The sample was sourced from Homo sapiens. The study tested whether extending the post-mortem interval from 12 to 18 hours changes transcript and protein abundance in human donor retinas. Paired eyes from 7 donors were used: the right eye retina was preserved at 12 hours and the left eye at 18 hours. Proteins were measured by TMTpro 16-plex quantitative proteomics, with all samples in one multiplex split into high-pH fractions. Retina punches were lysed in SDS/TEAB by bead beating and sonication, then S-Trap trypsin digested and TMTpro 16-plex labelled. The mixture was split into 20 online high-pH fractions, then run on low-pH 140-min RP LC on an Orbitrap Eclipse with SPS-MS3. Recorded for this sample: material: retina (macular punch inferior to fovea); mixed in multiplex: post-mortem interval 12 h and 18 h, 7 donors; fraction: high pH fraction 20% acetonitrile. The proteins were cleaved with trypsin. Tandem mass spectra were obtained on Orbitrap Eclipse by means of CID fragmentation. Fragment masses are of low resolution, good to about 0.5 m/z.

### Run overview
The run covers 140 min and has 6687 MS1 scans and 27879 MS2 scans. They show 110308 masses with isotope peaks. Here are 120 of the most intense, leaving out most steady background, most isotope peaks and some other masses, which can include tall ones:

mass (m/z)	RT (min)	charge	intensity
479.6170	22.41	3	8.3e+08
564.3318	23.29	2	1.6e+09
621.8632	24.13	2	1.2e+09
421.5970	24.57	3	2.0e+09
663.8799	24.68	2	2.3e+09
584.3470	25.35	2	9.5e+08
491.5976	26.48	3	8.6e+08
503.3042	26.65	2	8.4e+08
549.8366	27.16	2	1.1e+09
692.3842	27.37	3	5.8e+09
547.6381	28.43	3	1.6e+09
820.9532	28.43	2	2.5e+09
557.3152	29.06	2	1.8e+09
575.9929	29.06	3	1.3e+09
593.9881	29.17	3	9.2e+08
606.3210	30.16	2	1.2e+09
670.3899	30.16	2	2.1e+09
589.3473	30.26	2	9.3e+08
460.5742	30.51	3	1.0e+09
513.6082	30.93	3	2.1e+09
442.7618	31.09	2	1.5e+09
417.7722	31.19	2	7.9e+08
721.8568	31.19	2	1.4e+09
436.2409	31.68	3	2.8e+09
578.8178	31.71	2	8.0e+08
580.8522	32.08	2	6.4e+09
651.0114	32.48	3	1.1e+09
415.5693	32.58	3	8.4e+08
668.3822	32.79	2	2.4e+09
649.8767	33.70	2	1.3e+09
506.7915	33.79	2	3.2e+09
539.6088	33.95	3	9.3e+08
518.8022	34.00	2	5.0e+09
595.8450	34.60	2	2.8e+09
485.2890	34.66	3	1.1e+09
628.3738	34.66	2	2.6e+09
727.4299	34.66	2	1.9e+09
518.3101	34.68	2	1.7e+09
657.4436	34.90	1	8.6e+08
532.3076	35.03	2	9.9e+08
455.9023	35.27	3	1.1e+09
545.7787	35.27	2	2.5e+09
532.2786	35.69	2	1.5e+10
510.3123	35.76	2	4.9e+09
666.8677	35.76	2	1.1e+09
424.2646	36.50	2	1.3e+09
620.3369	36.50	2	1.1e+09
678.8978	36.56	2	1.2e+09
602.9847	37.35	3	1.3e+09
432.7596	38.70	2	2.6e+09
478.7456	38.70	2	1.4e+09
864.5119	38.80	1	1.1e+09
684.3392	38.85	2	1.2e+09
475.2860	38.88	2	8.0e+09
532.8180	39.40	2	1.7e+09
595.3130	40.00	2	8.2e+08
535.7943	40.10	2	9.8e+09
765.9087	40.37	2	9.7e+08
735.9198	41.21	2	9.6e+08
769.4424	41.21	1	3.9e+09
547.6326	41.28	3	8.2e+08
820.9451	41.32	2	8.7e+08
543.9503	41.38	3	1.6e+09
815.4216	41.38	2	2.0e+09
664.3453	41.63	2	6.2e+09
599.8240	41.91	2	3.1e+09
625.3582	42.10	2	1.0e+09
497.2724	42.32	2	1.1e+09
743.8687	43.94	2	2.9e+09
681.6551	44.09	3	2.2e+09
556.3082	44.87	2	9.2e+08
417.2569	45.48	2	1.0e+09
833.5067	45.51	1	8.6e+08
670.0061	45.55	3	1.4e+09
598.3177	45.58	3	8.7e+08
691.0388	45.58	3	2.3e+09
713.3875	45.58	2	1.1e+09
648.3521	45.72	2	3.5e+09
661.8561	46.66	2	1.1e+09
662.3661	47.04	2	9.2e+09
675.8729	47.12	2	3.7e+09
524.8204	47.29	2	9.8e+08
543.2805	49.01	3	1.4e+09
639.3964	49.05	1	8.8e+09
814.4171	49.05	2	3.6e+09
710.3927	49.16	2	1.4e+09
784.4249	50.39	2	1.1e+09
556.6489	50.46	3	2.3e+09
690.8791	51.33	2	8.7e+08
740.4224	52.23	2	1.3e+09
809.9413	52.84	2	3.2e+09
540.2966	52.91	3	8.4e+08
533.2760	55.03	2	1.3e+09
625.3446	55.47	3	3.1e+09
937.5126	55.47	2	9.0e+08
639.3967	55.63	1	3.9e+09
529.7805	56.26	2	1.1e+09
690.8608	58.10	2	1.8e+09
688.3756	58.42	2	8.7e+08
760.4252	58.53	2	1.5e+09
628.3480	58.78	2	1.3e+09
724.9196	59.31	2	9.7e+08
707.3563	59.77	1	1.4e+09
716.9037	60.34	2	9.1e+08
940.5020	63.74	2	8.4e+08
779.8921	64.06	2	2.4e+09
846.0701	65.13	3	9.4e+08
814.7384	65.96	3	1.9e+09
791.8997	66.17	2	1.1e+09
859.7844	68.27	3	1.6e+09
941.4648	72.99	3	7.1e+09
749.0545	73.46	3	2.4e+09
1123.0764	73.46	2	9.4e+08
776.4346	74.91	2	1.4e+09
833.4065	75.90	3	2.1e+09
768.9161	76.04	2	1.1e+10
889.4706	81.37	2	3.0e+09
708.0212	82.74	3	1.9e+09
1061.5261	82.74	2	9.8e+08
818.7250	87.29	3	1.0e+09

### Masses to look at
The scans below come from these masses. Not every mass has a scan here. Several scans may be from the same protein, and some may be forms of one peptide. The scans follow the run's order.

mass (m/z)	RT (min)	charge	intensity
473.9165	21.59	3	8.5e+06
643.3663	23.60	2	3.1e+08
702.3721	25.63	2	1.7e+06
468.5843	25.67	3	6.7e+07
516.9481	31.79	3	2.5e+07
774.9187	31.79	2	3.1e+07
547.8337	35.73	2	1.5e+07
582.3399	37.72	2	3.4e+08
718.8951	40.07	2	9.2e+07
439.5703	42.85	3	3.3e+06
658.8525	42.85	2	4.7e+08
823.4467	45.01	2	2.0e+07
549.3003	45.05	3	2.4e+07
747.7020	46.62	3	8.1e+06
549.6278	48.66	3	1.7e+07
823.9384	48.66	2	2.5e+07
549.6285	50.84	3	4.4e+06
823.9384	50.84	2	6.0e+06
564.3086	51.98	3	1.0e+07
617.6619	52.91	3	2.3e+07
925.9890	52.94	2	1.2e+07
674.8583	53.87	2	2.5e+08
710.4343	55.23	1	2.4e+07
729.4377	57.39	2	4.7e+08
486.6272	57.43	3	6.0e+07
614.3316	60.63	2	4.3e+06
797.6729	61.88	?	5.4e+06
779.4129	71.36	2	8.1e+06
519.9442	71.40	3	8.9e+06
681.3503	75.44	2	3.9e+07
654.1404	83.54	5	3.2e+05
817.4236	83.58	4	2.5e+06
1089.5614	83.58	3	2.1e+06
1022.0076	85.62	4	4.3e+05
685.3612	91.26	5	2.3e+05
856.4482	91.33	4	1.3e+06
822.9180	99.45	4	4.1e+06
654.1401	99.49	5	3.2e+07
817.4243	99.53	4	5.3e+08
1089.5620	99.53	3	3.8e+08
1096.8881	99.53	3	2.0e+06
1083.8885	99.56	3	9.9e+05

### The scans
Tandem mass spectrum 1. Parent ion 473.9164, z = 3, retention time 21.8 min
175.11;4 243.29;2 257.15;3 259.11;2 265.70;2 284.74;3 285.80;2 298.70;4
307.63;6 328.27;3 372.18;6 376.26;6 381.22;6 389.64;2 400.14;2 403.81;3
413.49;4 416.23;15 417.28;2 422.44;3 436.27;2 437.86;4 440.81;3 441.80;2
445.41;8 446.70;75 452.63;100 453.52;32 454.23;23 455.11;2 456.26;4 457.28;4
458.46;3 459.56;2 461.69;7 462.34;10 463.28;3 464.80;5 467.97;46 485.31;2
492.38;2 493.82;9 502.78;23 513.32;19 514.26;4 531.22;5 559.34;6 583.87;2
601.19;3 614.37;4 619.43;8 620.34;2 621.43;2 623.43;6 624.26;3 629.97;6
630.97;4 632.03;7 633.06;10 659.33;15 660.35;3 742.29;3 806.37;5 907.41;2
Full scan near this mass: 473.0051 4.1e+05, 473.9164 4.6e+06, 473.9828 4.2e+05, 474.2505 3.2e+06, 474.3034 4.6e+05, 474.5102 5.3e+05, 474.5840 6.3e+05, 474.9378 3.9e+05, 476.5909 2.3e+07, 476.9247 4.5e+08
Fragment matches:
* 175.11 = y(1)
* 416.23 = y(3)
* 531.22 = y(4)
* 659.33 = y(5)
* 806.37 = y(6)
* 403.81 = y(6)²⁺
* 907.41 = y(7)
* 454.23 = y(7)²⁺
* 376.26 = b(1)
* 513.32 = b(2)
* 614.37 = b(3)
* 381.22 = b(4)²⁺
* 445.41 = b(5)²⁺
* 502.78 = b(6)²⁺
* 559.34 = b(7)²⁺
* 623.43 = b(8)²⁺
* 493.82 = b(6)-H2O²⁺
* 485.31 = a(2)
* 467.97 = p-H2O³⁺
* 417.28 = y(3) isotope
* 514.26 = b(2) isotope
* 660.35 = y(5) isotope
Proposed peptide: [TMTpro]-AHTM[Oxidation]QDLQR
Confidence: 99%
Alternatives: n/a
Source protein: Retinol-binding protein 3 (RBP3, P10745)

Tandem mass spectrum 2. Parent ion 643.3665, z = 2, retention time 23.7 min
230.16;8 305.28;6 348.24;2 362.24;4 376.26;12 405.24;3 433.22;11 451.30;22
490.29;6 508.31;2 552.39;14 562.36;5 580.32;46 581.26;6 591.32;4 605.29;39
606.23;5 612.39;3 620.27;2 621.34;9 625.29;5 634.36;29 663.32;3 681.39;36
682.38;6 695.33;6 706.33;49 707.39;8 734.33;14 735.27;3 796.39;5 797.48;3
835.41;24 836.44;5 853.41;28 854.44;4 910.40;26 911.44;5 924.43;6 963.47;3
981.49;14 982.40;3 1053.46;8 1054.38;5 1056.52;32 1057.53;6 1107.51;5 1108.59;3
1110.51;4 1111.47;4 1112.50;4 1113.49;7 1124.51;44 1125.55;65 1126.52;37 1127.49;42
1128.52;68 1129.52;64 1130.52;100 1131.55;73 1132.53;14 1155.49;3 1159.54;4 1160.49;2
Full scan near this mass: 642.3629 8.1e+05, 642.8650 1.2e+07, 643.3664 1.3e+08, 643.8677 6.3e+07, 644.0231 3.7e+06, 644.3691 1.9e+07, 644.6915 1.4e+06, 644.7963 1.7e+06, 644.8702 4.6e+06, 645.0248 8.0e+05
Fragment matches:
* 451.30 = y(1)
* 552.39 = y(2)
* 681.39 = y(3)
* 796.39 = y(4)
* 853.41 = y(5)
* 910.40 = y(6)
* 376.26 = b(1)
* 433.22 = b(2)
* 490.29 = b(3)
* 605.29 = b(4)
* 734.33 = b(5)
* 835.41 = b(6)
* 663.32 = y(3)-H2O
* 348.24 = a(1)
* 405.24 = a(2)
* 634.36 = p-H2O²⁺
* 606.23 = b(4) isotope
* 682.38 = y(3) isotope
* 735.27 = b(5) isotope
* 797.48 = y(4) isotope
* 854.44 = y(5) isotope
* 911.44 = y(6) isotope
Proposed peptide: [TMTpro]-AGGDETK[TMTpro]
Confidence: 70%
Alternatives: [TMTpro]-GAGTDEK[TMTpro] (prob. 20%)
The evidence is split between these peptides.

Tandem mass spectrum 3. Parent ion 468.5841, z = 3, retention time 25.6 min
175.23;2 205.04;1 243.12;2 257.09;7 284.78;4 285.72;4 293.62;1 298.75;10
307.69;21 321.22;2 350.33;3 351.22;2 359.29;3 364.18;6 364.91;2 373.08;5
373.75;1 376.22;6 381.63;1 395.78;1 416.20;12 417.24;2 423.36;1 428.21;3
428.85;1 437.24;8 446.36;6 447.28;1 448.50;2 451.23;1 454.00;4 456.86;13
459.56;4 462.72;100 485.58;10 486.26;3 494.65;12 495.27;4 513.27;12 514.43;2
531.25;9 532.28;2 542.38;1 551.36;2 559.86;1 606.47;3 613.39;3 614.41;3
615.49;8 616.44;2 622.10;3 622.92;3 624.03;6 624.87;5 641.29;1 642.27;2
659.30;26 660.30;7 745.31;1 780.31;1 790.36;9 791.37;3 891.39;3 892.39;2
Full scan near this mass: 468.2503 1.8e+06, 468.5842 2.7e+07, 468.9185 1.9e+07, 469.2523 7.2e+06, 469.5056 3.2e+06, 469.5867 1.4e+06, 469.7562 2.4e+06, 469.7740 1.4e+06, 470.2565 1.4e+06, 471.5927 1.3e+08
Compared with scan 1, this peptide measures about 16.00 Da lighter. Recurring here: scan 1's b(1), b(2), b(3), y(3), y(4) and y(5). Moved by the same mass, divided by the ion's charge: that scan's b(4)²⁺ to 373.08, b(6)²⁺ to 494.65, b(7)²⁺ to 551.36, b(8)²⁺ to 615.49, y(6) to 790.36.
Fragment matches:
* 416.20 = y(3)
* 531.25 = y(4)
* 659.30 = y(5)
* 790.36 = y(6)
* 891.39 = y(7)
* 446.36 = y(7)²⁺
* 376.22 = b(1)
* 513.27 = b(2)
* 614.41 = b(3)
* 307.69 = b(3)²⁺
* 373.08 = b(4)²⁺
* 494.65 = b(6)²⁺
* 551.36 = b(7)²⁺
* 615.49 = b(8)²⁺
* 298.75 = b(3)-H2O²⁺
* 364.18 = b(4)-H2O²⁺
* 485.58 = b(6)-H2O²⁺
* 462.72 = p-H2O³⁺
* 417.24 = y(3) isotope
* 514.43 = b(2) isotope
* 532.28 = y(4) isotope
* 660.30 = y(5) isotope
* 791.37 = y(6) isotope
* 892.39 = y(7) isotope
Proposed peptide: [TMTpro]-AHTMQDLQR
Confidence: 99%
Alternatives: n/a
Source protein: Retinol-binding protein 3 (RBP3, P10745)

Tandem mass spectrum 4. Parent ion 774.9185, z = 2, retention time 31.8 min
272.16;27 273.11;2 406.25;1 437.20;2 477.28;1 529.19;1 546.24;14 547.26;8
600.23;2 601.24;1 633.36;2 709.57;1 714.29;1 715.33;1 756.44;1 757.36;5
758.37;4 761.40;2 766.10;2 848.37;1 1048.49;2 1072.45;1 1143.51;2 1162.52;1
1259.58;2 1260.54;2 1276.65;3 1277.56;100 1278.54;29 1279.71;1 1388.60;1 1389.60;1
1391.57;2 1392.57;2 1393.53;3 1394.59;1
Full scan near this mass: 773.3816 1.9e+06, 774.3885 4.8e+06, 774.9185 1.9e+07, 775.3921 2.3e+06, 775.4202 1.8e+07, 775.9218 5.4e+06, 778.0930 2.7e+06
Fragment matches:
* 272.16 = y(2)
* 477.28 = b(2)
* 633.36 = b(4)
* 761.40 = b(5)
* 848.37 = b(6)
* 1048.49 = b(8)
* 1277.56 = b(10)
* 1259.58 = b(10)-H2O
* 1260.54 = b(10)-NH3
* 1278.54 = b(10) isotope
Proposed peptide: [TMTpro]-TAGVQSSLNDPR
Confidence: 99%
Alternatives: n/a
Source protein: Retinol-binding protein 3 (RBP3, P10745)

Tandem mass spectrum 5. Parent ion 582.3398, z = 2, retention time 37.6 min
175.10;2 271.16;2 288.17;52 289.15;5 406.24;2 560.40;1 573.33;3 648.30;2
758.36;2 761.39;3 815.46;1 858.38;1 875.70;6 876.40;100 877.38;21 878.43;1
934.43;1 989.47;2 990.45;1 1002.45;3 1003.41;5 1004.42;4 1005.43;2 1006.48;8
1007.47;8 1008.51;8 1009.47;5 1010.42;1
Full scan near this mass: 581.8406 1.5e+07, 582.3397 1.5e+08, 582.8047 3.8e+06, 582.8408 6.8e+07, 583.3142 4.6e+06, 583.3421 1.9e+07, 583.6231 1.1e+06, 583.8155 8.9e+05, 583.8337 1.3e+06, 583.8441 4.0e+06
Fragment matches:
* 175.10 = y(1)
* 288.17 = y(2)
* 758.36 = y(8)
* 406.24 = b(1)
* 648.30 = b(5)
* 761.39 = b(6)
* 876.40 = b(7)
* 989.47 = b(8)
* 271.16 = y(2)-NH3
* 858.38 = b(7)-H2O
* 573.33 = p-H2O²⁺
* 877.38 = b(7) isotope
* 990.45 = b(8) isotope
Proposed peptide: [TMTpro]-TGGGALDLR
Confidence: 99%
Alternatives: n/a
Source protein: Retinol-binding protein 3 (RBP3, P10745)

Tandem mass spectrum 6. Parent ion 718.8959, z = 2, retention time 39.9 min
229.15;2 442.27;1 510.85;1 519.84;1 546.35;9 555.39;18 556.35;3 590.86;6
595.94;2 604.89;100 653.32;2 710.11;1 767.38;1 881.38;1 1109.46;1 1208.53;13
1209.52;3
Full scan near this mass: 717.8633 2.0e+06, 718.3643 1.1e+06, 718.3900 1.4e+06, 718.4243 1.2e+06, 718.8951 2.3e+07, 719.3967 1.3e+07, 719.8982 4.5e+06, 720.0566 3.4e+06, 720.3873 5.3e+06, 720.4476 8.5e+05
Fragment matches:
* 229.15 = y(2)
* 881.38 = y(10)
* 442.27 = b(1)
* 653.32 = b(3)
* 767.38 = b(5)
* 1109.46 = b(9)
* 555.39 = b(9)²⁺
* 1208.53 = b(10)
* 604.89 = b(10)²⁺
* 546.35 = b(9)-H2O²⁺
* 595.94 = b(10)-H2O²⁺
* 1209.52 = b(10) isotope
Proposed peptide: [TMTpro]-HNPGGPSSAVPL
Confidence: 99%
Alternatives: n/a
Source protein: Retinol-binding protein 3 (RBP3, P10745)

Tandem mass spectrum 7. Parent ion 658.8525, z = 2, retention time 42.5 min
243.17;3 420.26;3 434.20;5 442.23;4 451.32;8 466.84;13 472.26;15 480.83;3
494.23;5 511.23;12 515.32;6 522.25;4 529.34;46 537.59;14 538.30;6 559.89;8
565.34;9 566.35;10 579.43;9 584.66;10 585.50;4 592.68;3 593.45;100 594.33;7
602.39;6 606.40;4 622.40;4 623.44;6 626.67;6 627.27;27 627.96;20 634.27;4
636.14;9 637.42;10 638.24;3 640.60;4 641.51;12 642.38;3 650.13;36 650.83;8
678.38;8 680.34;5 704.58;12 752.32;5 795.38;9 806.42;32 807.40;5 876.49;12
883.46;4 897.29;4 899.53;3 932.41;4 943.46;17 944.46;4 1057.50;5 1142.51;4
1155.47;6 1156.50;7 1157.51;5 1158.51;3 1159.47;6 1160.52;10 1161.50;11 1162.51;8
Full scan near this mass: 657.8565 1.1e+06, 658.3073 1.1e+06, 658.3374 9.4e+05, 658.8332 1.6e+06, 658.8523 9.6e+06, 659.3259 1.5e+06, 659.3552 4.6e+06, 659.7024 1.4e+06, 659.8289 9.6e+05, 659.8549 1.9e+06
Fragment matches:
* 511.23 = y(4)
* 752.32 = y(6)
* 883.46 = y(7)
* 442.23 = y(7)²⁺
* 434.20 = b(1)
* 565.34 = b(2)
* 678.38 = b(3)
* 806.42 = b(4)
* 943.46 = b(5)
* 472.26 = b(5)²⁺
* 1057.50 = b(6)
* 529.34 = b(6)²⁺
* 593.45 = b(7)²⁺
* 243.17 = y(2)-NH3
* 494.23 = y(4)-NH3
* 650.13 = p-H2O²⁺
* 650.83 = p-NH3²⁺
* 807.40 = b(4) isotope
* 944.46 = b(5) isotope
Proposed peptide: [TMTpro]-EMLQHNQL
Confidence: 99%
Alternatives: n/a
Source protein: Retinol-binding protein 3 (RBP3, P10745)

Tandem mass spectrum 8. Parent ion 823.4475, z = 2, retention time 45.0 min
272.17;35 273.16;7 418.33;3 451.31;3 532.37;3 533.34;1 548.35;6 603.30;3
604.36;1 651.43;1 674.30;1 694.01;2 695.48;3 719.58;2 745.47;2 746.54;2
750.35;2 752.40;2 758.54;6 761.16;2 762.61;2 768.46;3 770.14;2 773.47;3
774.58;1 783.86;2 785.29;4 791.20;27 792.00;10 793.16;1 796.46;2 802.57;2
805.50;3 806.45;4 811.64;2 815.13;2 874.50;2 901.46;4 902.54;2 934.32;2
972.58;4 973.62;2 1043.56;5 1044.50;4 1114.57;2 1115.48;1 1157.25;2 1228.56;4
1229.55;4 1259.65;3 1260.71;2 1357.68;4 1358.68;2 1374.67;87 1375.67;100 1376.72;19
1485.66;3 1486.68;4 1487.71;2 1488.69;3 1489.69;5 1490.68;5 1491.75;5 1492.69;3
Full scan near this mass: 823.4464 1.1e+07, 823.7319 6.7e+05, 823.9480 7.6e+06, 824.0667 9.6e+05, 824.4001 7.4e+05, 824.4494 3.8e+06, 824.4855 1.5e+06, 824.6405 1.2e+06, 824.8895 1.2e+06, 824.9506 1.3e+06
Fragment matches:
* 272.17 = y(2)
* 1228.56 = y(12)
* 418.33 = b(1)
* 532.37 = b(2)
* 773.47 = b(5)
* 901.46 = b(6)
* 972.58 = b(7)
* 1259.65 = b(10)
* 1374.67 = b(11)
* 1357.68 = b(11)-NH3
* 774.58 = b(5) isotope
* 902.54 = b(6) isotope
* 973.62 = b(7) isotope
* 1229.55 = y(12) isotope
* 1260.71 = b(10) isotope
* 1358.68 = b(11)-NH3 isotope
Proposed peptide: [TMTpro]-LNAGLQAASEDPR
Confidence: 99%
Alternatives: n/a
Source protein: Retinol-binding protein 3 (RBP3, P10745)

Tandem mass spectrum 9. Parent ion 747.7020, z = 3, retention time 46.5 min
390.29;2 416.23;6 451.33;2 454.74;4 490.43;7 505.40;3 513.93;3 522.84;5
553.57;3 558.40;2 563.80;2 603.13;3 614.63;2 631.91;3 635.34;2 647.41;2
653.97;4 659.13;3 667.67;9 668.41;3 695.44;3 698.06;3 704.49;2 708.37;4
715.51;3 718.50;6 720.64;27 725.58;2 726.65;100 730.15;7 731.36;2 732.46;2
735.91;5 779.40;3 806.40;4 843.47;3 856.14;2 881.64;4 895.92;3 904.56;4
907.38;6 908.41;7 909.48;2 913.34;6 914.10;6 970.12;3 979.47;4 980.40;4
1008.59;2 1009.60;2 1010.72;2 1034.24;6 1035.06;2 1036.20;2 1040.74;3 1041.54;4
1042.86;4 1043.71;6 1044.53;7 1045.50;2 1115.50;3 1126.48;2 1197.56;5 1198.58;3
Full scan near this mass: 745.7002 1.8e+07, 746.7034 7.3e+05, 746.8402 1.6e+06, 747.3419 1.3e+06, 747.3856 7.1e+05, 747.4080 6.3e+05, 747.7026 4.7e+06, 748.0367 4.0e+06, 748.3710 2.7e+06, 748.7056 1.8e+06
Against scan 1, this peptide measures about 821.36 Da heavier. Recurring here: that scan's y(3), y(6) and y(7). Moved by the same mass: scan 1's b(1) to 1197.56 (b(10) here).
Fragment matches:
* 416.23 = y(3)
* 806.40 = y(6)
* 907.38 = y(7)
* 1044.53 = y(8)
* 1115.50 = y(9)
* 631.91 = y(10)²⁺
* 708.37 = b(5)
* 779.40 = b(6)
* 908.41 = b(7)
* 979.47 = b(8)
* 1126.48 = b(9)
* 1197.56 = b(10)
* 667.67 = b(11)²⁺ or y(11)²⁺
* 909.48 = b(7) isotope
* 1045.50 = y(8) isotope
* 1198.58 = b(10) isotope
Proposed peptide: [TMTpro]-TSGSAAEAFAHTM[Oxidation]QDLQR
Confidence: 99%
Alternatives: n/a
Source protein: Retinol-binding protein 3 (RBP3, P10745)

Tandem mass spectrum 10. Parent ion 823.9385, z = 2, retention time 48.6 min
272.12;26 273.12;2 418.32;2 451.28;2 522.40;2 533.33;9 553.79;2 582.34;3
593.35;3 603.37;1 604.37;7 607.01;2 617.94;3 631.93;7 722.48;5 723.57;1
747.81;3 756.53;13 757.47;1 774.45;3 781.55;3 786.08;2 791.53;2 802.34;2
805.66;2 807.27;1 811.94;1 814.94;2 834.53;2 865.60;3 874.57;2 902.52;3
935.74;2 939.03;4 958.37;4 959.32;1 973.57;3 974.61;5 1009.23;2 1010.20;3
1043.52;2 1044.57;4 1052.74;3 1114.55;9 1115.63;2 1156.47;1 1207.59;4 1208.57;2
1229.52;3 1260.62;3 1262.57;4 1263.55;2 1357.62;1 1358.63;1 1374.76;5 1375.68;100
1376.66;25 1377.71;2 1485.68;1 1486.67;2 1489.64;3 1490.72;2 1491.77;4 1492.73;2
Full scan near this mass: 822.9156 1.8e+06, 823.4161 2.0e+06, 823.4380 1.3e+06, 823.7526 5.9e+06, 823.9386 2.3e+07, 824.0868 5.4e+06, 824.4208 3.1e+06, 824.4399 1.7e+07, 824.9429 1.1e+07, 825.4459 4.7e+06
Fragment matches:
* 272.12 = y(2)
* 1043.52 = y(10)
* 522.40 = y(10)²⁺
* 1114.55 = y(11)
* 1229.52 = y(12)
* 418.32 = b(1)
* 533.33 = b(2)
* 604.37 = b(3)
* 774.45 = b(5)
* 902.52 = b(6)
* 973.57 = b(7)
* 1044.57 = b(8)
* 1260.62 = b(10)
* 1375.68 = b(11)
* 756.53 = b(5)-H2O
* 874.57 = a(6)
* 814.94 = p-H2O²⁺
* 1115.63 = y(11) isotope
* 1376.66 = b(11) isotope
Proposed peptide: [TMTpro]-LN[Deamidated]AGLQAASEDPR
Confidence: 99%
Alternatives: n/a
Source protein: Retinol-binding protein 3 (RBP3, P10745)

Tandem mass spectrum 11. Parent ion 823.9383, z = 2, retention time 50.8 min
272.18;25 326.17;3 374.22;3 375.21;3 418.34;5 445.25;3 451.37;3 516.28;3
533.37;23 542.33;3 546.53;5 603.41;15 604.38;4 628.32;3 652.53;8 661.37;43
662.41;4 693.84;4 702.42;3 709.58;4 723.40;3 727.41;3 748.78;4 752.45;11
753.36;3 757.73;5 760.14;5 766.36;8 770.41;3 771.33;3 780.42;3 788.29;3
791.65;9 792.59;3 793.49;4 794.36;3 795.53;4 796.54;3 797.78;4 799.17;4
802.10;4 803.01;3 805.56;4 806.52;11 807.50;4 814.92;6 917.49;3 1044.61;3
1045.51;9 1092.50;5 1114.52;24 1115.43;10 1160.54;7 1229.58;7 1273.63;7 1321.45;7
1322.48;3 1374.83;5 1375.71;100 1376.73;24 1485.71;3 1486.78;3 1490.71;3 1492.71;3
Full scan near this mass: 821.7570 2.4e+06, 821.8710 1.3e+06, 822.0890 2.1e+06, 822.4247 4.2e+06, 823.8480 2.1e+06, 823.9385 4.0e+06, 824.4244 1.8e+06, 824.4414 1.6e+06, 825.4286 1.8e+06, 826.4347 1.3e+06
Same precursor as scan 10, but 2 min later. The peaks in common include that scan's b(1), b(2), b(3), b(8), b(11), y(2), y(11) and y(12).
Fragment matches:
* 272.18 = y(2)
* 603.41 = y(5)
* 1114.52 = y(11)
* 1229.58 = y(12)
* 418.34 = b(1)
* 533.37 = b(2)
* 604.38 = b(3)
* 661.37 = b(4)
* 1044.61 = b(8)
* 1375.71 = b(11)
* 727.41 = y(7)-H2O
* 814.92 = p-H2O²⁺
* 662.41 = b(4) isotope
* 1115.43 = y(11) isotope
* 1376.73 = b(11) isotope
Proposed peptide: [TMTpro]-LN[Deamidated]AGLQAASEDPR
Confidence: 99%
Alternatives: n/a
Source protein: Retinol-binding protein 3 (RBP3, P10745)

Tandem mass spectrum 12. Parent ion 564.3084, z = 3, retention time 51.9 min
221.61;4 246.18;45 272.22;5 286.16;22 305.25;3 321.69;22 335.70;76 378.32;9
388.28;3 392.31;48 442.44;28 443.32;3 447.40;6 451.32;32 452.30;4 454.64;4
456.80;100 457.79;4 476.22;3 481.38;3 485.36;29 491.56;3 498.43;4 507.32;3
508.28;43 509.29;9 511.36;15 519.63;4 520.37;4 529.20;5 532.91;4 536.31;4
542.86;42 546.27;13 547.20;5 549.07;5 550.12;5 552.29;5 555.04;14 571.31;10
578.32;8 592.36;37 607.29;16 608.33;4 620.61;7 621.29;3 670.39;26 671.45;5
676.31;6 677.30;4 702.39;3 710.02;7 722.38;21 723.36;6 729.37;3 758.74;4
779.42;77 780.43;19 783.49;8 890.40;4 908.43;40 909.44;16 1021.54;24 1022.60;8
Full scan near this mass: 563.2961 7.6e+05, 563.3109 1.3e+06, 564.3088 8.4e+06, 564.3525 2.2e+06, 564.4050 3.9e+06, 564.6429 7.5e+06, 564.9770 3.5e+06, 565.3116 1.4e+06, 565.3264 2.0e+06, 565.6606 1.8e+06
Fragment matches:
* 451.32 = y(3)
* 508.28 = y(4)
* 607.29 = y(5)
* 722.38 = y(6)
* 779.42 = y(7)
* 908.43 = y(8)
* 454.64 = y(8)²⁺
* 1021.54 = y(9)
* 511.36 = y(9)²⁺
* 221.61 = b(1)²⁺
* 571.31 = b(2)
* 286.16 = b(2)²⁺
* 670.39 = b(3)
* 335.70 = b(3)²⁺
* 783.49 = b(4)
* 392.31 = b(4)²⁺
* 456.80 = b(5)²⁺
* 485.36 = b(6)²⁺
* 542.86 = b(7)²⁺
* 592.36 = b(8)²⁺
* 702.39 = b(10)²⁺
* 890.40 = y(8)-H2O
* 452.30 = y(3) isotope
* 509.29 = y(4) isotope
* 608.33 = y(5) isotope
* 671.45 = b(3) isotope
* 723.36 = y(6) isotope
* 780.43 = y(7) isotope
* 909.44 = y(8) isotope
* 1022.60 = y(9) isotope
Proposed peptide: [TMTpro]-HEVLEGN[Deamidated]VGYLR
Confidence: 99%
Alternatives: n/a
Source protein: Retinol-binding protein 3 (RBP3, P10745)

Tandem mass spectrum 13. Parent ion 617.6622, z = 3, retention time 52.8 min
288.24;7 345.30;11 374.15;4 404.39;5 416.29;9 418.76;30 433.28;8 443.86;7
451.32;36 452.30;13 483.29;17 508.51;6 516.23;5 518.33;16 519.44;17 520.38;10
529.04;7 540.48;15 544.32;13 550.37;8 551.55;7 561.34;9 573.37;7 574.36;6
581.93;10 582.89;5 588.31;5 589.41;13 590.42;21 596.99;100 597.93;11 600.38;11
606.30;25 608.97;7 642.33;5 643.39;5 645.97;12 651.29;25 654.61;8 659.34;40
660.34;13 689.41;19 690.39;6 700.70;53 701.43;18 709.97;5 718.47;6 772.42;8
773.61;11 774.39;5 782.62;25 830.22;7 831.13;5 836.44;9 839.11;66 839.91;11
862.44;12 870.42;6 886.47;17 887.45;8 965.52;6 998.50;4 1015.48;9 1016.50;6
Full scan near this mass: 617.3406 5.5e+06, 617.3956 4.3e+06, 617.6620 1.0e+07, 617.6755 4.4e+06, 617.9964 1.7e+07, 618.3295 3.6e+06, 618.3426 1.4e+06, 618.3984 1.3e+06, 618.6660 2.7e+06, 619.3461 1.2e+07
Fragment matches:
* 288.24 = y(2)
* 416.29 = y(3)
* 544.32 = y(4)
* 659.34 = y(5)
* 772.42 = y(6)
* 886.47 = y(7)
* 443.86 = y(7)²⁺
* 1015.48 = y(8)
* 508.51 = y(8)²⁺
* 581.93 = y(9)²⁺
* 645.97 = y(10)²⁺
* 433.28 = b(1)
* 561.34 = b(2)
* 689.41 = b(3)
* 836.44 = b(4)
* 418.76 = b(4)²⁺
* 965.52 = b(5)
* 540.48 = b(6)²⁺
* 596.99 = b(7)²⁺
* 654.61 = b(8)²⁺
* 718.47 = b(9)²⁺
* 782.62 = b(10)²⁺
* 839.11 = b(11)²⁺
* 642.33 = y(5)-NH3
* 998.50 = y(8)-NH3
* 773.61 = b(10)-H2O²⁺
* 660.34 = y(5) isotope
* 690.39 = b(3) isotope
* 887.45 = y(7) isotope
* 1016.50 = y(8) isotope
Proposed peptide: [TMTpro]-QQQFENLDQQLR
Confidence: 99%
Alternatives: n/a
Source protein: Sorting nexin-2 (SNX2, O60749)

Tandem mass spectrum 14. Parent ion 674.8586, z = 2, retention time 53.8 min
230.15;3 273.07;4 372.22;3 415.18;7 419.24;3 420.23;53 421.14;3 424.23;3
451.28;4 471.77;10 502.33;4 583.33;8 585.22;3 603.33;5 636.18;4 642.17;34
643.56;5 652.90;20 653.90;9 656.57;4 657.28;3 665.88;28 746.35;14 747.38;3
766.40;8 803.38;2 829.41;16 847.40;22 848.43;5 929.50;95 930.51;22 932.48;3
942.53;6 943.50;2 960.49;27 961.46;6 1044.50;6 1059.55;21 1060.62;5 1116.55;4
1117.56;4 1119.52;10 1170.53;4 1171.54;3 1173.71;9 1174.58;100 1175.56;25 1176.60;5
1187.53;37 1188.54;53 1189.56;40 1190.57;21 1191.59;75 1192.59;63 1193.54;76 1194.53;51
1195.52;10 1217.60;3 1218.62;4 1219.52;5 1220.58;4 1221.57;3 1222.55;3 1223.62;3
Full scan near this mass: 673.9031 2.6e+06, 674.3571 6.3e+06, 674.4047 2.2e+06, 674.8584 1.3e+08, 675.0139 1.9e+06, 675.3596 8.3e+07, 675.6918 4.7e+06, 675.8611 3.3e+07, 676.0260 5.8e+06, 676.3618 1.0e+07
Fragment matches:
* 502.33 = y(4)
* 603.33 = y(5)
* 766.40 = y(6)
* 929.50 = y(7)
* 420.23 = b(1)
* 583.33 = b(2)
* 746.35 = b(3)
* 847.40 = b(4)
* 960.49 = b(5)
* 1059.55 = b(6)
* 1174.58 = b(7)
* 273.07 = y(2)-NH3
* 372.22 = y(3)-NH3
* 829.41 = b(4)-H2O
* 942.53 = b(5)-H2O
* 932.48 = a(5)
* 665.88 = p-H2O²⁺
* 421.14 = b(1) isotope
* 747.38 = b(3) isotope
* 848.43 = b(4) isotope
* 930.51 = y(7) isotope
* 943.50 = b(5)-H2O isotope
* 961.46 = b(5) isotope
* 1060.62 = b(6) isotope
* 1175.56 = b(7) isotope
Proposed peptide: [TMTpro]-DYYTLVDR
Confidence: 99%
Alternatives: n/a
Source protein: Retinol-binding protein 3 (RBP3, P10745)

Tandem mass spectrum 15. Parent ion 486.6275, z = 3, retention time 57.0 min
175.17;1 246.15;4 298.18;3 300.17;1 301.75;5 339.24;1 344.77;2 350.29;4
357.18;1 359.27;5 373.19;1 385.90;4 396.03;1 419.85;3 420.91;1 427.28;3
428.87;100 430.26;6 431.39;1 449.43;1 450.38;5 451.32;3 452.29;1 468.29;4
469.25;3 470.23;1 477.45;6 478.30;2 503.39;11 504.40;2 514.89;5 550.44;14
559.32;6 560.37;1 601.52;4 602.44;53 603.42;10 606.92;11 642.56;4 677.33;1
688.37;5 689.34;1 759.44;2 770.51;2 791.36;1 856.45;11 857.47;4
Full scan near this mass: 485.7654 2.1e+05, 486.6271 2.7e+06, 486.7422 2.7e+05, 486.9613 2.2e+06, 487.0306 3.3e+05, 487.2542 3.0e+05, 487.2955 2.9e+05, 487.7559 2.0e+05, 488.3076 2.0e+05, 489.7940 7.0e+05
Fragment matches:
* 246.15 = y(2)
* 359.27 = y(3)
* 430.26 = y(4)
* 559.32 = y(5)
* 688.37 = y(6)
* 759.44 = y(7)
* 856.45 = y(8)
* 428.87 = y(8)²⁺
* 503.39 = b(2)
* 602.44 = b(3)
* 770.51 = b(5)
* 385.90 = b(5)²⁺
* 450.38 = b(6)²⁺
* 514.89 = b(7)²⁺
* 550.44 = b(8)²⁺
* 606.92 = b(9)²⁺
* 642.56 = b(10)²⁺
* 419.85 = y(8)-H2O²⁺
* 431.39 = y(4) isotope
* 504.40 = b(2) isotope
* 560.37 = y(5) isotope
* 603.42 = b(3) isotope
* 689.34 = y(6) isotope
* 857.47 = y(8) isotope
Proposed peptide: [TMTpro]-VVVPAEEALAR
Confidence: 99%
Alternatives: n/a
Source protein: Retinol-binding protein 3 (RBP3, P10745)

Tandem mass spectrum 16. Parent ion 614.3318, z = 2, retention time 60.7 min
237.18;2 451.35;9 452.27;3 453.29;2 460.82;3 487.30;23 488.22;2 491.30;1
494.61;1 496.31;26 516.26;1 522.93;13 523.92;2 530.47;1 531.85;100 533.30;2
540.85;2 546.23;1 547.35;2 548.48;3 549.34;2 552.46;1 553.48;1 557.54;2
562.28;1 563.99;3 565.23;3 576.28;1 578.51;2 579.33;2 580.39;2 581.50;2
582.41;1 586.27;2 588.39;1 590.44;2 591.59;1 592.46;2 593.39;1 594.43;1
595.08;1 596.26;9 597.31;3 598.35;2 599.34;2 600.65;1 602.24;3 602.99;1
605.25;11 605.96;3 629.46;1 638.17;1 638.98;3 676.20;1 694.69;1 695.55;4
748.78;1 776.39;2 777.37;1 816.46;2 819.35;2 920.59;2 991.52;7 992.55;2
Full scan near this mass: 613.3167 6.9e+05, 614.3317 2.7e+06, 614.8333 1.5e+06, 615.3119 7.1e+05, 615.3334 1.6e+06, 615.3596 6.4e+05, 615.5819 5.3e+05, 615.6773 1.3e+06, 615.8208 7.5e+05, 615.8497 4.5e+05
Fragment matches:
* 237.18 = y(2)
* 991.52 = b(7)
* 605.25 = p-H2O²⁺
* 992.55 = b(7) isotope
Proposed peptide: [TMTpro]-ELSANTAAF
Confidence: 85%
Alternatives: another sequence or form (prob. 15%)
Source protein: Sorting nexin-2 (SNX2, O60749)

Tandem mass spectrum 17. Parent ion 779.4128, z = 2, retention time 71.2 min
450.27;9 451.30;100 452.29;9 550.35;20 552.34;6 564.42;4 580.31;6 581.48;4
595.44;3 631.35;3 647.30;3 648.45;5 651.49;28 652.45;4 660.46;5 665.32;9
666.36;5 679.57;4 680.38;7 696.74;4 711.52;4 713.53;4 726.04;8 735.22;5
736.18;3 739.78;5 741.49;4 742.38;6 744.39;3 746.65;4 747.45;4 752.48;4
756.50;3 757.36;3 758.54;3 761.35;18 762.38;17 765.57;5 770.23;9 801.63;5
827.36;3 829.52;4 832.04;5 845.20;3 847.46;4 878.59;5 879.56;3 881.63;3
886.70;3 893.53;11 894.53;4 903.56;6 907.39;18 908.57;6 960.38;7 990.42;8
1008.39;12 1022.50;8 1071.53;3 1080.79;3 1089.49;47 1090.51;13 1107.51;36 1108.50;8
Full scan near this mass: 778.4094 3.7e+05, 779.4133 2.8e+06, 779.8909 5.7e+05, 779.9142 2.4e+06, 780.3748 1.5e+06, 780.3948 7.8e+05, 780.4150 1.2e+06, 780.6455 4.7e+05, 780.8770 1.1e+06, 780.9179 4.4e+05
Fragment matches:
* 451.30 = y(1)
* 550.35 = y(2)
* 651.49 = y(3)
* 893.53 = y(5)
* 1022.50 = y(6)
* 665.32 = b(6)
* 907.39 = b(8)
* 1008.39 = b(9)
* 1107.51 = b(10)
* 647.30 = b(6)-H2O
* 990.42 = b(9)-H2O
* 1089.49 = b(10)-H2O
* 770.23 = p-H2O²⁺
* 452.29 = y(1) isotope
* 652.45 = y(3) isotope
* 666.36 = b(6) isotope
* 894.53 = y(5) isotope
* 908.57 = b(8) isotope
* 1090.51 = b(10)-H2O isotope
* 1108.50 = b(10) isotope
Proposed peptide: FDAMAELETVK[TMTpro]
Confidence: 99%
Alternatives: n/a
Source protein: Retinol-binding protein 3 (RBP3, P10745)

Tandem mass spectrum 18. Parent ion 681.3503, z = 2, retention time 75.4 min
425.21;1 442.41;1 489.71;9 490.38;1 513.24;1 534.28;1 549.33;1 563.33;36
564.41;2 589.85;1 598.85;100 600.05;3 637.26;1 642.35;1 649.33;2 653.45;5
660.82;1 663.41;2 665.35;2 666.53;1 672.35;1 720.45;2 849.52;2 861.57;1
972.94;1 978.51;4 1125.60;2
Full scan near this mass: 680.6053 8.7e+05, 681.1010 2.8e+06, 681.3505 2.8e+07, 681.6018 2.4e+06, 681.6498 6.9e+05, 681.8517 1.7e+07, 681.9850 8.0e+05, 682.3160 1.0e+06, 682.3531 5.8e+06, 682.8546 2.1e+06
Fragment matches:
* 720.45 = b(5)
* 849.52 = b(6)
* 978.51 = b(7)
* 1125.60 = b(8)
Proposed peptide: [TMTpro]-TATAAEEFAF
Confidence: 90%
Alternatives: n/a
Source protein: Retinol-binding protein 3 (RBP3, P10745)

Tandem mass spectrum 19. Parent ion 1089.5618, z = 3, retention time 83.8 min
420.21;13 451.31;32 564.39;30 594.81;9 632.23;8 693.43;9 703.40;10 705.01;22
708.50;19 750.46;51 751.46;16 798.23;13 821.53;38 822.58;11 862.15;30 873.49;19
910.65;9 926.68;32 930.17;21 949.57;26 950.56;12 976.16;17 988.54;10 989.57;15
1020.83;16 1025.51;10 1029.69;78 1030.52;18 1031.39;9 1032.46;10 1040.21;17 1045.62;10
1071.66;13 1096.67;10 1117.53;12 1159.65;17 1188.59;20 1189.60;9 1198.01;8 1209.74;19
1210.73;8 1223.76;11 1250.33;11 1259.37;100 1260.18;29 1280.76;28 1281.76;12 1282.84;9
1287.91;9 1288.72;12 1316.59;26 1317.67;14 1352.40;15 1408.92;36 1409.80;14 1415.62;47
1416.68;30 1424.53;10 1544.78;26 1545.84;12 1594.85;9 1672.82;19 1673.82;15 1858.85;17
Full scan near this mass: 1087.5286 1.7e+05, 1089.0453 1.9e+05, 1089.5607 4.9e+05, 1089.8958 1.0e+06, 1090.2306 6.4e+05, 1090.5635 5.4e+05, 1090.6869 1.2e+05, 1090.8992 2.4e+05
Fragment matches:
* 451.31 = y(1)
* 564.39 = y(2)
* 693.43 = y(3)
* 750.46 = y(4)
* 821.53 = y(5)
* 949.57 = y(6)
* 1096.67 = y(7)
* 1209.74 = y(8)
* 1280.76 = y(9)
* 705.01 = y(10)²⁺
* 1594.85 = y(12)
* 798.23 = y(12)²⁺
* 862.15 = y(13)²⁺
* 926.68 = y(14)²⁺
* 976.16 = y(15)²⁺
* 1040.21 = y(16)²⁺
* 1198.01 = y(19)²⁺
* 1424.53 = y(24)²⁺
* 420.21 = b(1)
* 703.40 = b(4)
* 873.49 = b(6)
* 988.54 = b(7)
* 1117.53 = b(8)
* 1188.59 = b(9)
* 594.81 = b(9)²⁺
* 1316.59 = b(10)
* 1415.62 = b(11)
* 708.50 = b(11)²⁺
* 1544.78 = b(12)
* 1672.82 = b(13)
* 1858.85 = b(15)
* 930.17 = b(15)²⁺
* 1029.69 = b(17)²⁺
* 1159.65 = b(19)²⁺
* 1223.76 = b(20)²⁺
* 1259.37 = b(21)²⁺
* 1287.91 = b(22)²⁺
* 1352.40 = b(23)²⁺
* 1250.33 = b(21)-H2O²⁺
* 1408.92 = y(10) or b(24)²⁺
* 751.46 = y(4) isotope
* 822.58 = y(5) isotope
* 950.56 = y(6) isotope
* 1189.60 = b(9) isotope
* 1210.73 = y(8) isotope
* 1281.76 = y(9) isotope
* 1317.67 = b(10) isotope
* 1416.68 = b(11) isotope
* 1545.84 = b(12) isotope
* 1673.82 = b(13) isotope
Proposed peptide: [TMTpro]-DPDAGIDEAQVEQDAQALFQAGELK[TMTpro]
Confidence: 99%
Alternatives: n/a
Source protein: Annexin A5 (ANXA5, P08758)

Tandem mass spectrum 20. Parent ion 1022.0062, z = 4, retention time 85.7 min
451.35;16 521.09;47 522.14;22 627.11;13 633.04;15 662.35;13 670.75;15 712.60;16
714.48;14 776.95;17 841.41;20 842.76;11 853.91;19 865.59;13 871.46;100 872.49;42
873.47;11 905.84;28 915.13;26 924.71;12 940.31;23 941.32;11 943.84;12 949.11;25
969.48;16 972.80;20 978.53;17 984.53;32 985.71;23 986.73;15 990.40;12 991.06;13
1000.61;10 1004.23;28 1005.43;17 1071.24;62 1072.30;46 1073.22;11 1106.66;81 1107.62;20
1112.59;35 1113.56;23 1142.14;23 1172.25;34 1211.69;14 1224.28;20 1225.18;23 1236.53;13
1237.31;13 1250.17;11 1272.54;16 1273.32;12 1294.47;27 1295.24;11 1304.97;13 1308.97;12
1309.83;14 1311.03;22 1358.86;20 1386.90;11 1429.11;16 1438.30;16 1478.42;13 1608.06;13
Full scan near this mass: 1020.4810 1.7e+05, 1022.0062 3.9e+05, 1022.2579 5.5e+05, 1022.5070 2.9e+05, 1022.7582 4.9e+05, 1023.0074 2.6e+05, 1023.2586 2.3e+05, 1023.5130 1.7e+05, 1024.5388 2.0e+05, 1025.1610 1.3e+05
Fragment matches:
* 871.46 = y(7)
* 984.53 = y(8)
* 1112.59 = y(9)
* 1211.69 = y(10)
* 1142.14 = y(27)³⁺
* 662.35 = b(3)
* 712.60 = b(7)²⁺
* 776.95 = b(8)²⁺
* 841.41 = b(9)²⁺
* 949.11 = b(11)²⁺
* 1071.24 = b(13)²⁺
* 1106.66 = b(14)²⁺
* 1172.25 = b(15)²⁺
* 1236.53 = b(16)²⁺
* 1358.86 = b(18)²⁺
* 1608.06 = b(23)²⁺
* 1250.17 = b(28)³⁺
* 1478.42 = b(21)-H2O²⁺
* 872.49 = y(7) isotope
* 985.71 = y(8) isotope
* 1113.56 = y(9) isotope
Proposed peptide: [TMTpro]-LEDAEK[TMTpro]EEEQSMLAMEDEGTVQLPLEGHYR
Confidence: 99%
Alternatives: n/a
Source protein: Sodium-driven chloride bicarbonate exchanger (SLC4A10, Q6U841)

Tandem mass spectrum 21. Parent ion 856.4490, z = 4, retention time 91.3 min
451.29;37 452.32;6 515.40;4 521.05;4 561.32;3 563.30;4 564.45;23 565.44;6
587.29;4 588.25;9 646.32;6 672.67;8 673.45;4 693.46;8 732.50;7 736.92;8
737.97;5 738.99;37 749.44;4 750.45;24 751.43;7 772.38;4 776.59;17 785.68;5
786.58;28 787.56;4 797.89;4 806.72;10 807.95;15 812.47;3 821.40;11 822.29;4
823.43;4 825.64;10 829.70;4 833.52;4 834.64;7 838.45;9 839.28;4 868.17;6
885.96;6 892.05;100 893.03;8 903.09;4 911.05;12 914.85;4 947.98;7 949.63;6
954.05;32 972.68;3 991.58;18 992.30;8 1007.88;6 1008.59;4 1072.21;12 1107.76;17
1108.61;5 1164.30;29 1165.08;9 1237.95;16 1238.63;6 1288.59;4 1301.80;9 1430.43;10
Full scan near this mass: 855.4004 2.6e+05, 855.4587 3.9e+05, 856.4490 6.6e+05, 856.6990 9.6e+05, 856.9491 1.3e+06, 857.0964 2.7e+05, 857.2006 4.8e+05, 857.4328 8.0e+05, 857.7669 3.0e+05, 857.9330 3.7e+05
Against scan 19, the neutral mass is about 156.10 Da heavier. Shared peaks include that scan's y(1), y(2), y(3), y(4), y(5), y(6) and y(12)²⁺. Moved by the same mass, divided by the ion's charge: that scan's b(11)²⁺ to 786.58 (b(12)²⁺ here), b(15)²⁺ to 1007.88 (b(16)²⁺ here), b(17)²⁺ to 1107.76 (b(18)²⁺ here), b(19)²⁺ to 1237.95 (b(20)²⁺ here), b(20)²⁺ to 1301.80 (b(21)²⁺ here).
Fragment matches:
* 451.29 = y(1)
* 564.45 = y(2)
* 693.46 = y(3)
* 750.45 = y(4)
* 821.40 = y(5)
* 949.63 = y(6)
* 797.89 = y(12)²⁺
* 515.40 = b(7)²⁺
* 736.92 = b(11)²⁺
* 786.58 = b(12)²⁺
* 914.85 = b(14)²⁺
* 972.68 = b(15)²⁺
* 1007.88 = b(16)²⁺
* 1072.21 = b(17)²⁺
* 1107.76 = b(18)²⁺
* 1164.30 = b(19)²⁺
* 1237.95 = b(20)²⁺
* 1301.80 = b(21)²⁺
* 1430.43 = b(24)²⁺
* 732.50 = y(4)-H2O
* 452.32 = y(1) isotope
* 565.44 = y(2) isotope
* 751.43 = y(4) isotope
* 822.29 = y(5) isotope
Proposed peptide: [TMTpro]-RDPDAGIDEAQVEQDAQALFQAGELK[TMTpro]
Confidence: 99%
Alternatives: n/a
Source protein: Annexin A5 (ANXA5, P08758)

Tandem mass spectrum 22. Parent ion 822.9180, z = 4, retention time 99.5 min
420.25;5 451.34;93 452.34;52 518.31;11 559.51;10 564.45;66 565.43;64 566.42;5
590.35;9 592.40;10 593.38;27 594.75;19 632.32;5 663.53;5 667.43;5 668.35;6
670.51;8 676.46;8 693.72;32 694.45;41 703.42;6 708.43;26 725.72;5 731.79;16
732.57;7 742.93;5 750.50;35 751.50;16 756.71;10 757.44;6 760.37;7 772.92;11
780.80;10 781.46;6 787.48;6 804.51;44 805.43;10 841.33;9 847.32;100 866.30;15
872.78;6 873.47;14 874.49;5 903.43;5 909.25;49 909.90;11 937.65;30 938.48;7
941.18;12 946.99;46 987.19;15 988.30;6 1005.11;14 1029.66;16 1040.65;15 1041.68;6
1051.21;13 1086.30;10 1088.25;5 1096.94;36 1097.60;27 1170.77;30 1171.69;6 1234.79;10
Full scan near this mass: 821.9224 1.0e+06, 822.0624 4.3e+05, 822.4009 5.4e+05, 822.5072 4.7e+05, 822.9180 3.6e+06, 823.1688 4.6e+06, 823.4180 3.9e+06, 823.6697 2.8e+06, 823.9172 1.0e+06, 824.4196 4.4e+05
Compared with scan 19, this peptide measures about 21.98 Da heavier. Recurring here: scan 19's b(1), b(4), b(6), b(11)²⁺, y(1), y(2) and y(4). Shifted by that mass, divided by the ion's charge: scan 19's b(15)²⁺ to 941.18, b(17)²⁺ to 1040.65, b(19)²⁺ to 1170.77, b(20)²⁺ to 1234.79, y(14)²⁺ to 937.65.
Fragment matches:
* 451.34 = y(1)
* 564.45 = y(2)
* 750.50 = y(4)
* 937.65 = y(14)²⁺
* 987.19 = y(15)²⁺
* 1051.21 = y(16)²⁺
* 420.25 = b(1)
* 632.32 = b(3)
* 703.42 = b(4)
* 760.37 = b(5)
* 873.47 = b(6)
* 559.51 = b(8)²⁺
* 708.43 = b(11)²⁺
* 772.92 = b(12)²⁺
* 941.18 = b(15)²⁺
* 1005.11 = b(16)²⁺
* 1040.65 = b(17)²⁺
* 1096.94 = b(18)²⁺
* 1170.77 = b(19)²⁺
* 1234.79 = b(20)²⁺
* 676.46 = y(3)-NH3
* 804.51 = y(5)-NH3
* 751.50 = y(4) isotope
* 805.43 = y(5)-NH3 isotope
* 874.49 = b(6) isotope
Proposed peptide: [TMTpro]-DPDAGIDEAQVEQDAQALFQAGELK[TMTpro] with a sodium ion in place of a proton (+21.982 Da) (unlocalised)
Confidence: 90%
Alternatives: n/a
Source protein: Annexin A5 (ANXA5, P08758)

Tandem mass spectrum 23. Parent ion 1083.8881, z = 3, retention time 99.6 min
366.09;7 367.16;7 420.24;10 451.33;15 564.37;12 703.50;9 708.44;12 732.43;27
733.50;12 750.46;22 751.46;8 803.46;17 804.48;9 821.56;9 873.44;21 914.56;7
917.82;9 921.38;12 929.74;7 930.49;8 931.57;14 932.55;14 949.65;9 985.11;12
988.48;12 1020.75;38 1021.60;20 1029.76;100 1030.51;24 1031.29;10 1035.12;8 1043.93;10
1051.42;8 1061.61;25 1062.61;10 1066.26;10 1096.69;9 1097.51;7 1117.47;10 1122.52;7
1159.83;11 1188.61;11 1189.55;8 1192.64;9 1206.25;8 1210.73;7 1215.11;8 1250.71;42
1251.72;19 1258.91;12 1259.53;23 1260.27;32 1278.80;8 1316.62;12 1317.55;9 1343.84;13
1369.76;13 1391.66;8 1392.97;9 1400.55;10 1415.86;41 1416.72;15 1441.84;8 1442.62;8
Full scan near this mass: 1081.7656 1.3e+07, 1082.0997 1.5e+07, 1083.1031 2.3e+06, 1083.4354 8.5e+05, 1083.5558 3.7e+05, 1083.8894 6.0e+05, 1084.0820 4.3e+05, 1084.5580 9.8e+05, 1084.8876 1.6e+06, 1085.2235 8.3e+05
Fragment matches: nothing assigned
Proposed peptide: no peptide assigned

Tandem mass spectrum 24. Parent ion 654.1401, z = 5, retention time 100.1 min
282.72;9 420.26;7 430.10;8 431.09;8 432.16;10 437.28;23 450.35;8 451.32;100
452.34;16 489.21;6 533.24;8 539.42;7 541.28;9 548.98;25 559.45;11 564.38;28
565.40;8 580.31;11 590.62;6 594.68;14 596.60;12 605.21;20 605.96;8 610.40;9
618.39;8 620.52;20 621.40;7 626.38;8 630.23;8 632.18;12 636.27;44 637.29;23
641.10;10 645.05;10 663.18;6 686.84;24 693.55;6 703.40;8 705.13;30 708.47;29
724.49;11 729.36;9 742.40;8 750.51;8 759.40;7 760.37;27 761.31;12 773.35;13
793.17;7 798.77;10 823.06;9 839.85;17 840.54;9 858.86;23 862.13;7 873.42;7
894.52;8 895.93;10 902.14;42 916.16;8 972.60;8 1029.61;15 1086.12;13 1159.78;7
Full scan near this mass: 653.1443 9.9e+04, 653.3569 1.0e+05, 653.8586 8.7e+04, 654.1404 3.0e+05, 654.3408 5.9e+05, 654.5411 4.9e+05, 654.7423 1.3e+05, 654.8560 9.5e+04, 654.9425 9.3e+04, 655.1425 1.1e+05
Same neutral mass as scan 19, at another charge, but 16 min later. Shared peaks include that scan's b(17)²⁺, b(19)²⁺, y(1), y(2), y(3), y(4), y(10)²⁺ and y(13)²⁺.
Fragment matches:
* 451.32 = y(1)
* 564.38 = y(2)
* 282.72 = y(2)²⁺
* 693.55 = y(3)
* 750.51 = y(4)
* 548.98 = y(7)²⁺
* 641.10 = y(9)²⁺
* 705.13 = y(10)²⁺
* 862.13 = y(13)²⁺
* 420.26 = b(1)
* 632.18 = b(3)
* 703.40 = b(4)
* 760.37 = b(5)
* 873.42 = b(6)
* 773.35 = b(12)²⁺
* 894.52 = b(14)²⁺
* 1029.61 = b(17)²⁺
* 1086.12 = b(18)²⁺
* 1159.78 = b(19)²⁺
* 742.40 = b(5)-H2O
* 489.21 = a(2)
* 452.34 = y(1) isotope
* 565.40 = y(2) isotope
* 761.31 = b(5) isotope
Proposed peptide: [TMTpro]-DPDAGIDEAQVEQDAQALFQAGELK[TMTpro]
Confidence: 99%
Alternatives: n/a
Source protein: Annexin A5 (ANXA5, P08758)

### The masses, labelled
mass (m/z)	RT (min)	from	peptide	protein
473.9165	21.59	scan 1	[TMTpro]-AHTM[Oxidation]QDLQR	RBP3
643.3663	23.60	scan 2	[TMTpro]-AGGDETK[TMTpro] (uncertain)	-
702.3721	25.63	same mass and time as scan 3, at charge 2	[TMTpro]-AHTMQDLQR	RBP3
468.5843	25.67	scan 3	[TMTpro]-AHTMQDLQR	RBP3
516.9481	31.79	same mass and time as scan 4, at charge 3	[TMTpro]-TAGVQSSLNDPR	RBP3
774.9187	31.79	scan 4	[TMTpro]-TAGVQSSLNDPR	RBP3
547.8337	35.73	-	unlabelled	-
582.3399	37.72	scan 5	[TMTpro]-TGGGALDLR	RBP3
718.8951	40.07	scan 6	[TMTpro]-HNPGGPSSAVPL	RBP3
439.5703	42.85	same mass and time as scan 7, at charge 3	[TMTpro]-EMLQHNQL	RBP3
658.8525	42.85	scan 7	[TMTpro]-EMLQHNQL	RBP3
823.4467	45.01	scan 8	[TMTpro]-LNAGLQAASEDPR	RBP3
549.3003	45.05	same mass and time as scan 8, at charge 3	[TMTpro]-LNAGLQAASEDPR	RBP3
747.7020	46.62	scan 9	[TMTpro]-TSGSAAEAFAHTM[Oxidation]QDLQR	RBP3
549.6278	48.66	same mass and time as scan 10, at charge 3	[TMTpro]-LN[Deamidated]AGLQAASEDPR	RBP3
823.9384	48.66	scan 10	[TMTpro]-LN[Deamidated]AGLQAASEDPR	RBP3
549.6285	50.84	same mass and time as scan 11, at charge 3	[TMTpro]-LN[Deamidated]AGLQAASEDPR	RBP3
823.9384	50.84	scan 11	[TMTpro]-LN[Deamidated]AGLQAASEDPR	RBP3
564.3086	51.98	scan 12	[TMTpro]-HEVLEGN[Deamidated]VGYLR	RBP3
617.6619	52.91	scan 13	[TMTpro]-QQQFENLDQQLR	SNX2
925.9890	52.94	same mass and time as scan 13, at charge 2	[TMTpro]-QQQFENLDQQLR	SNX2
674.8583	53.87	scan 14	[TMTpro]-DYYTLVDR	RBP3
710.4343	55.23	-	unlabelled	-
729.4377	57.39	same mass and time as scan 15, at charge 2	[TMTpro]-VVVPAEEALAR	RBP3
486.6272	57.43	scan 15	[TMTpro]-VVVPAEEALAR	RBP3
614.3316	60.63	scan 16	[TMTpro]-ELSANTAAF	SNX2
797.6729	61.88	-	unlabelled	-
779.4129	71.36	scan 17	FDAMAELETVK[TMTpro]	RBP3
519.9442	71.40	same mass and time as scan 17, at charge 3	FDAMAELETVK[TMTpro]	RBP3
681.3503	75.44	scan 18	[TMTpro]-TATAAEEFAF	RBP3
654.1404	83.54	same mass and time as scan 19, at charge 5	[TMTpro]-DPDAGIDEAQVEQDAQALFQAGELK[TMTpro]	ANXA5
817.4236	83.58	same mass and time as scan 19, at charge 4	[TMTpro]-DPDAGIDEAQVEQDAQALFQAGELK[TMTpro]	ANXA5
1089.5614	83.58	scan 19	[TMTpro]-DPDAGIDEAQVEQDAQALFQAGELK[TMTpro]	ANXA5
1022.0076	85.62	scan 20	[TMTpro]-LEDAEK[TMTpro]EEEQSMLAMEDEGTVQLPLEGHYR	SLC4A10
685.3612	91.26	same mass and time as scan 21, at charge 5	[TMTpro]-RDPDAGIDEAQVEQDAQALFQAGELK[TMTpro]	ANXA5
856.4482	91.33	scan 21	[TMTpro]-RDPDAGIDEAQVEQDAQALFQAGELK[TMTpro]	ANXA5
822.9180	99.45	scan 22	[TMTpro]-DPDAGIDEAQVEQDAQALFQAGELK[TMTpro] with a sodium ion in place of a proton (+21.982 Da); the site is not settled	ANXA5
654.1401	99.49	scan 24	[TMTpro]-DPDAGIDEAQVEQDAQALFQAGELK[TMTpro]	ANXA5
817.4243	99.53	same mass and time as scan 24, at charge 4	[TMTpro]-DPDAGIDEAQVEQDAQALFQAGELK[TMTpro]	ANXA5
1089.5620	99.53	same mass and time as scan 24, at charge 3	[TMTpro]-DPDAGIDEAQVEQDAQALFQAGELK[TMTpro]	ANXA5
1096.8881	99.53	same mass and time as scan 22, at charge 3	[TMTpro]-DPDAGIDEAQVEQDAQALFQAGELK[TMTpro] with a sodium ion in place of a proton (+21.982 Da); the site is not settled	ANXA5
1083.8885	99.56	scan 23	unlabelled	-

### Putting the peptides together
- Scans 1, 3, 4, 5, 6, 7, 8, 9, 10, 11, 12, 14, 15, 17 and 18: 12 peptides of Retinol-binding protein 3 (RBP3, P10745). These scans cover residues 75-86, 123-134, 259-267, 339-346, 372-384, 480-491, 545-554, 748-758, 847-864, 1215-1225 and 1228-1235 of its 1247 residues.
- Scans 13 and 16: 2 peptides of Sorting nexin-2 (SNX2, O60749). These scans cover residues 310-321 and 336-344 of its 519 residues.
- Scans 19, 21, 22 and 24: 2 peptides of Annexin A5 (ANXA5, P08758). These scans cover residues 161-186 of its 320 residues.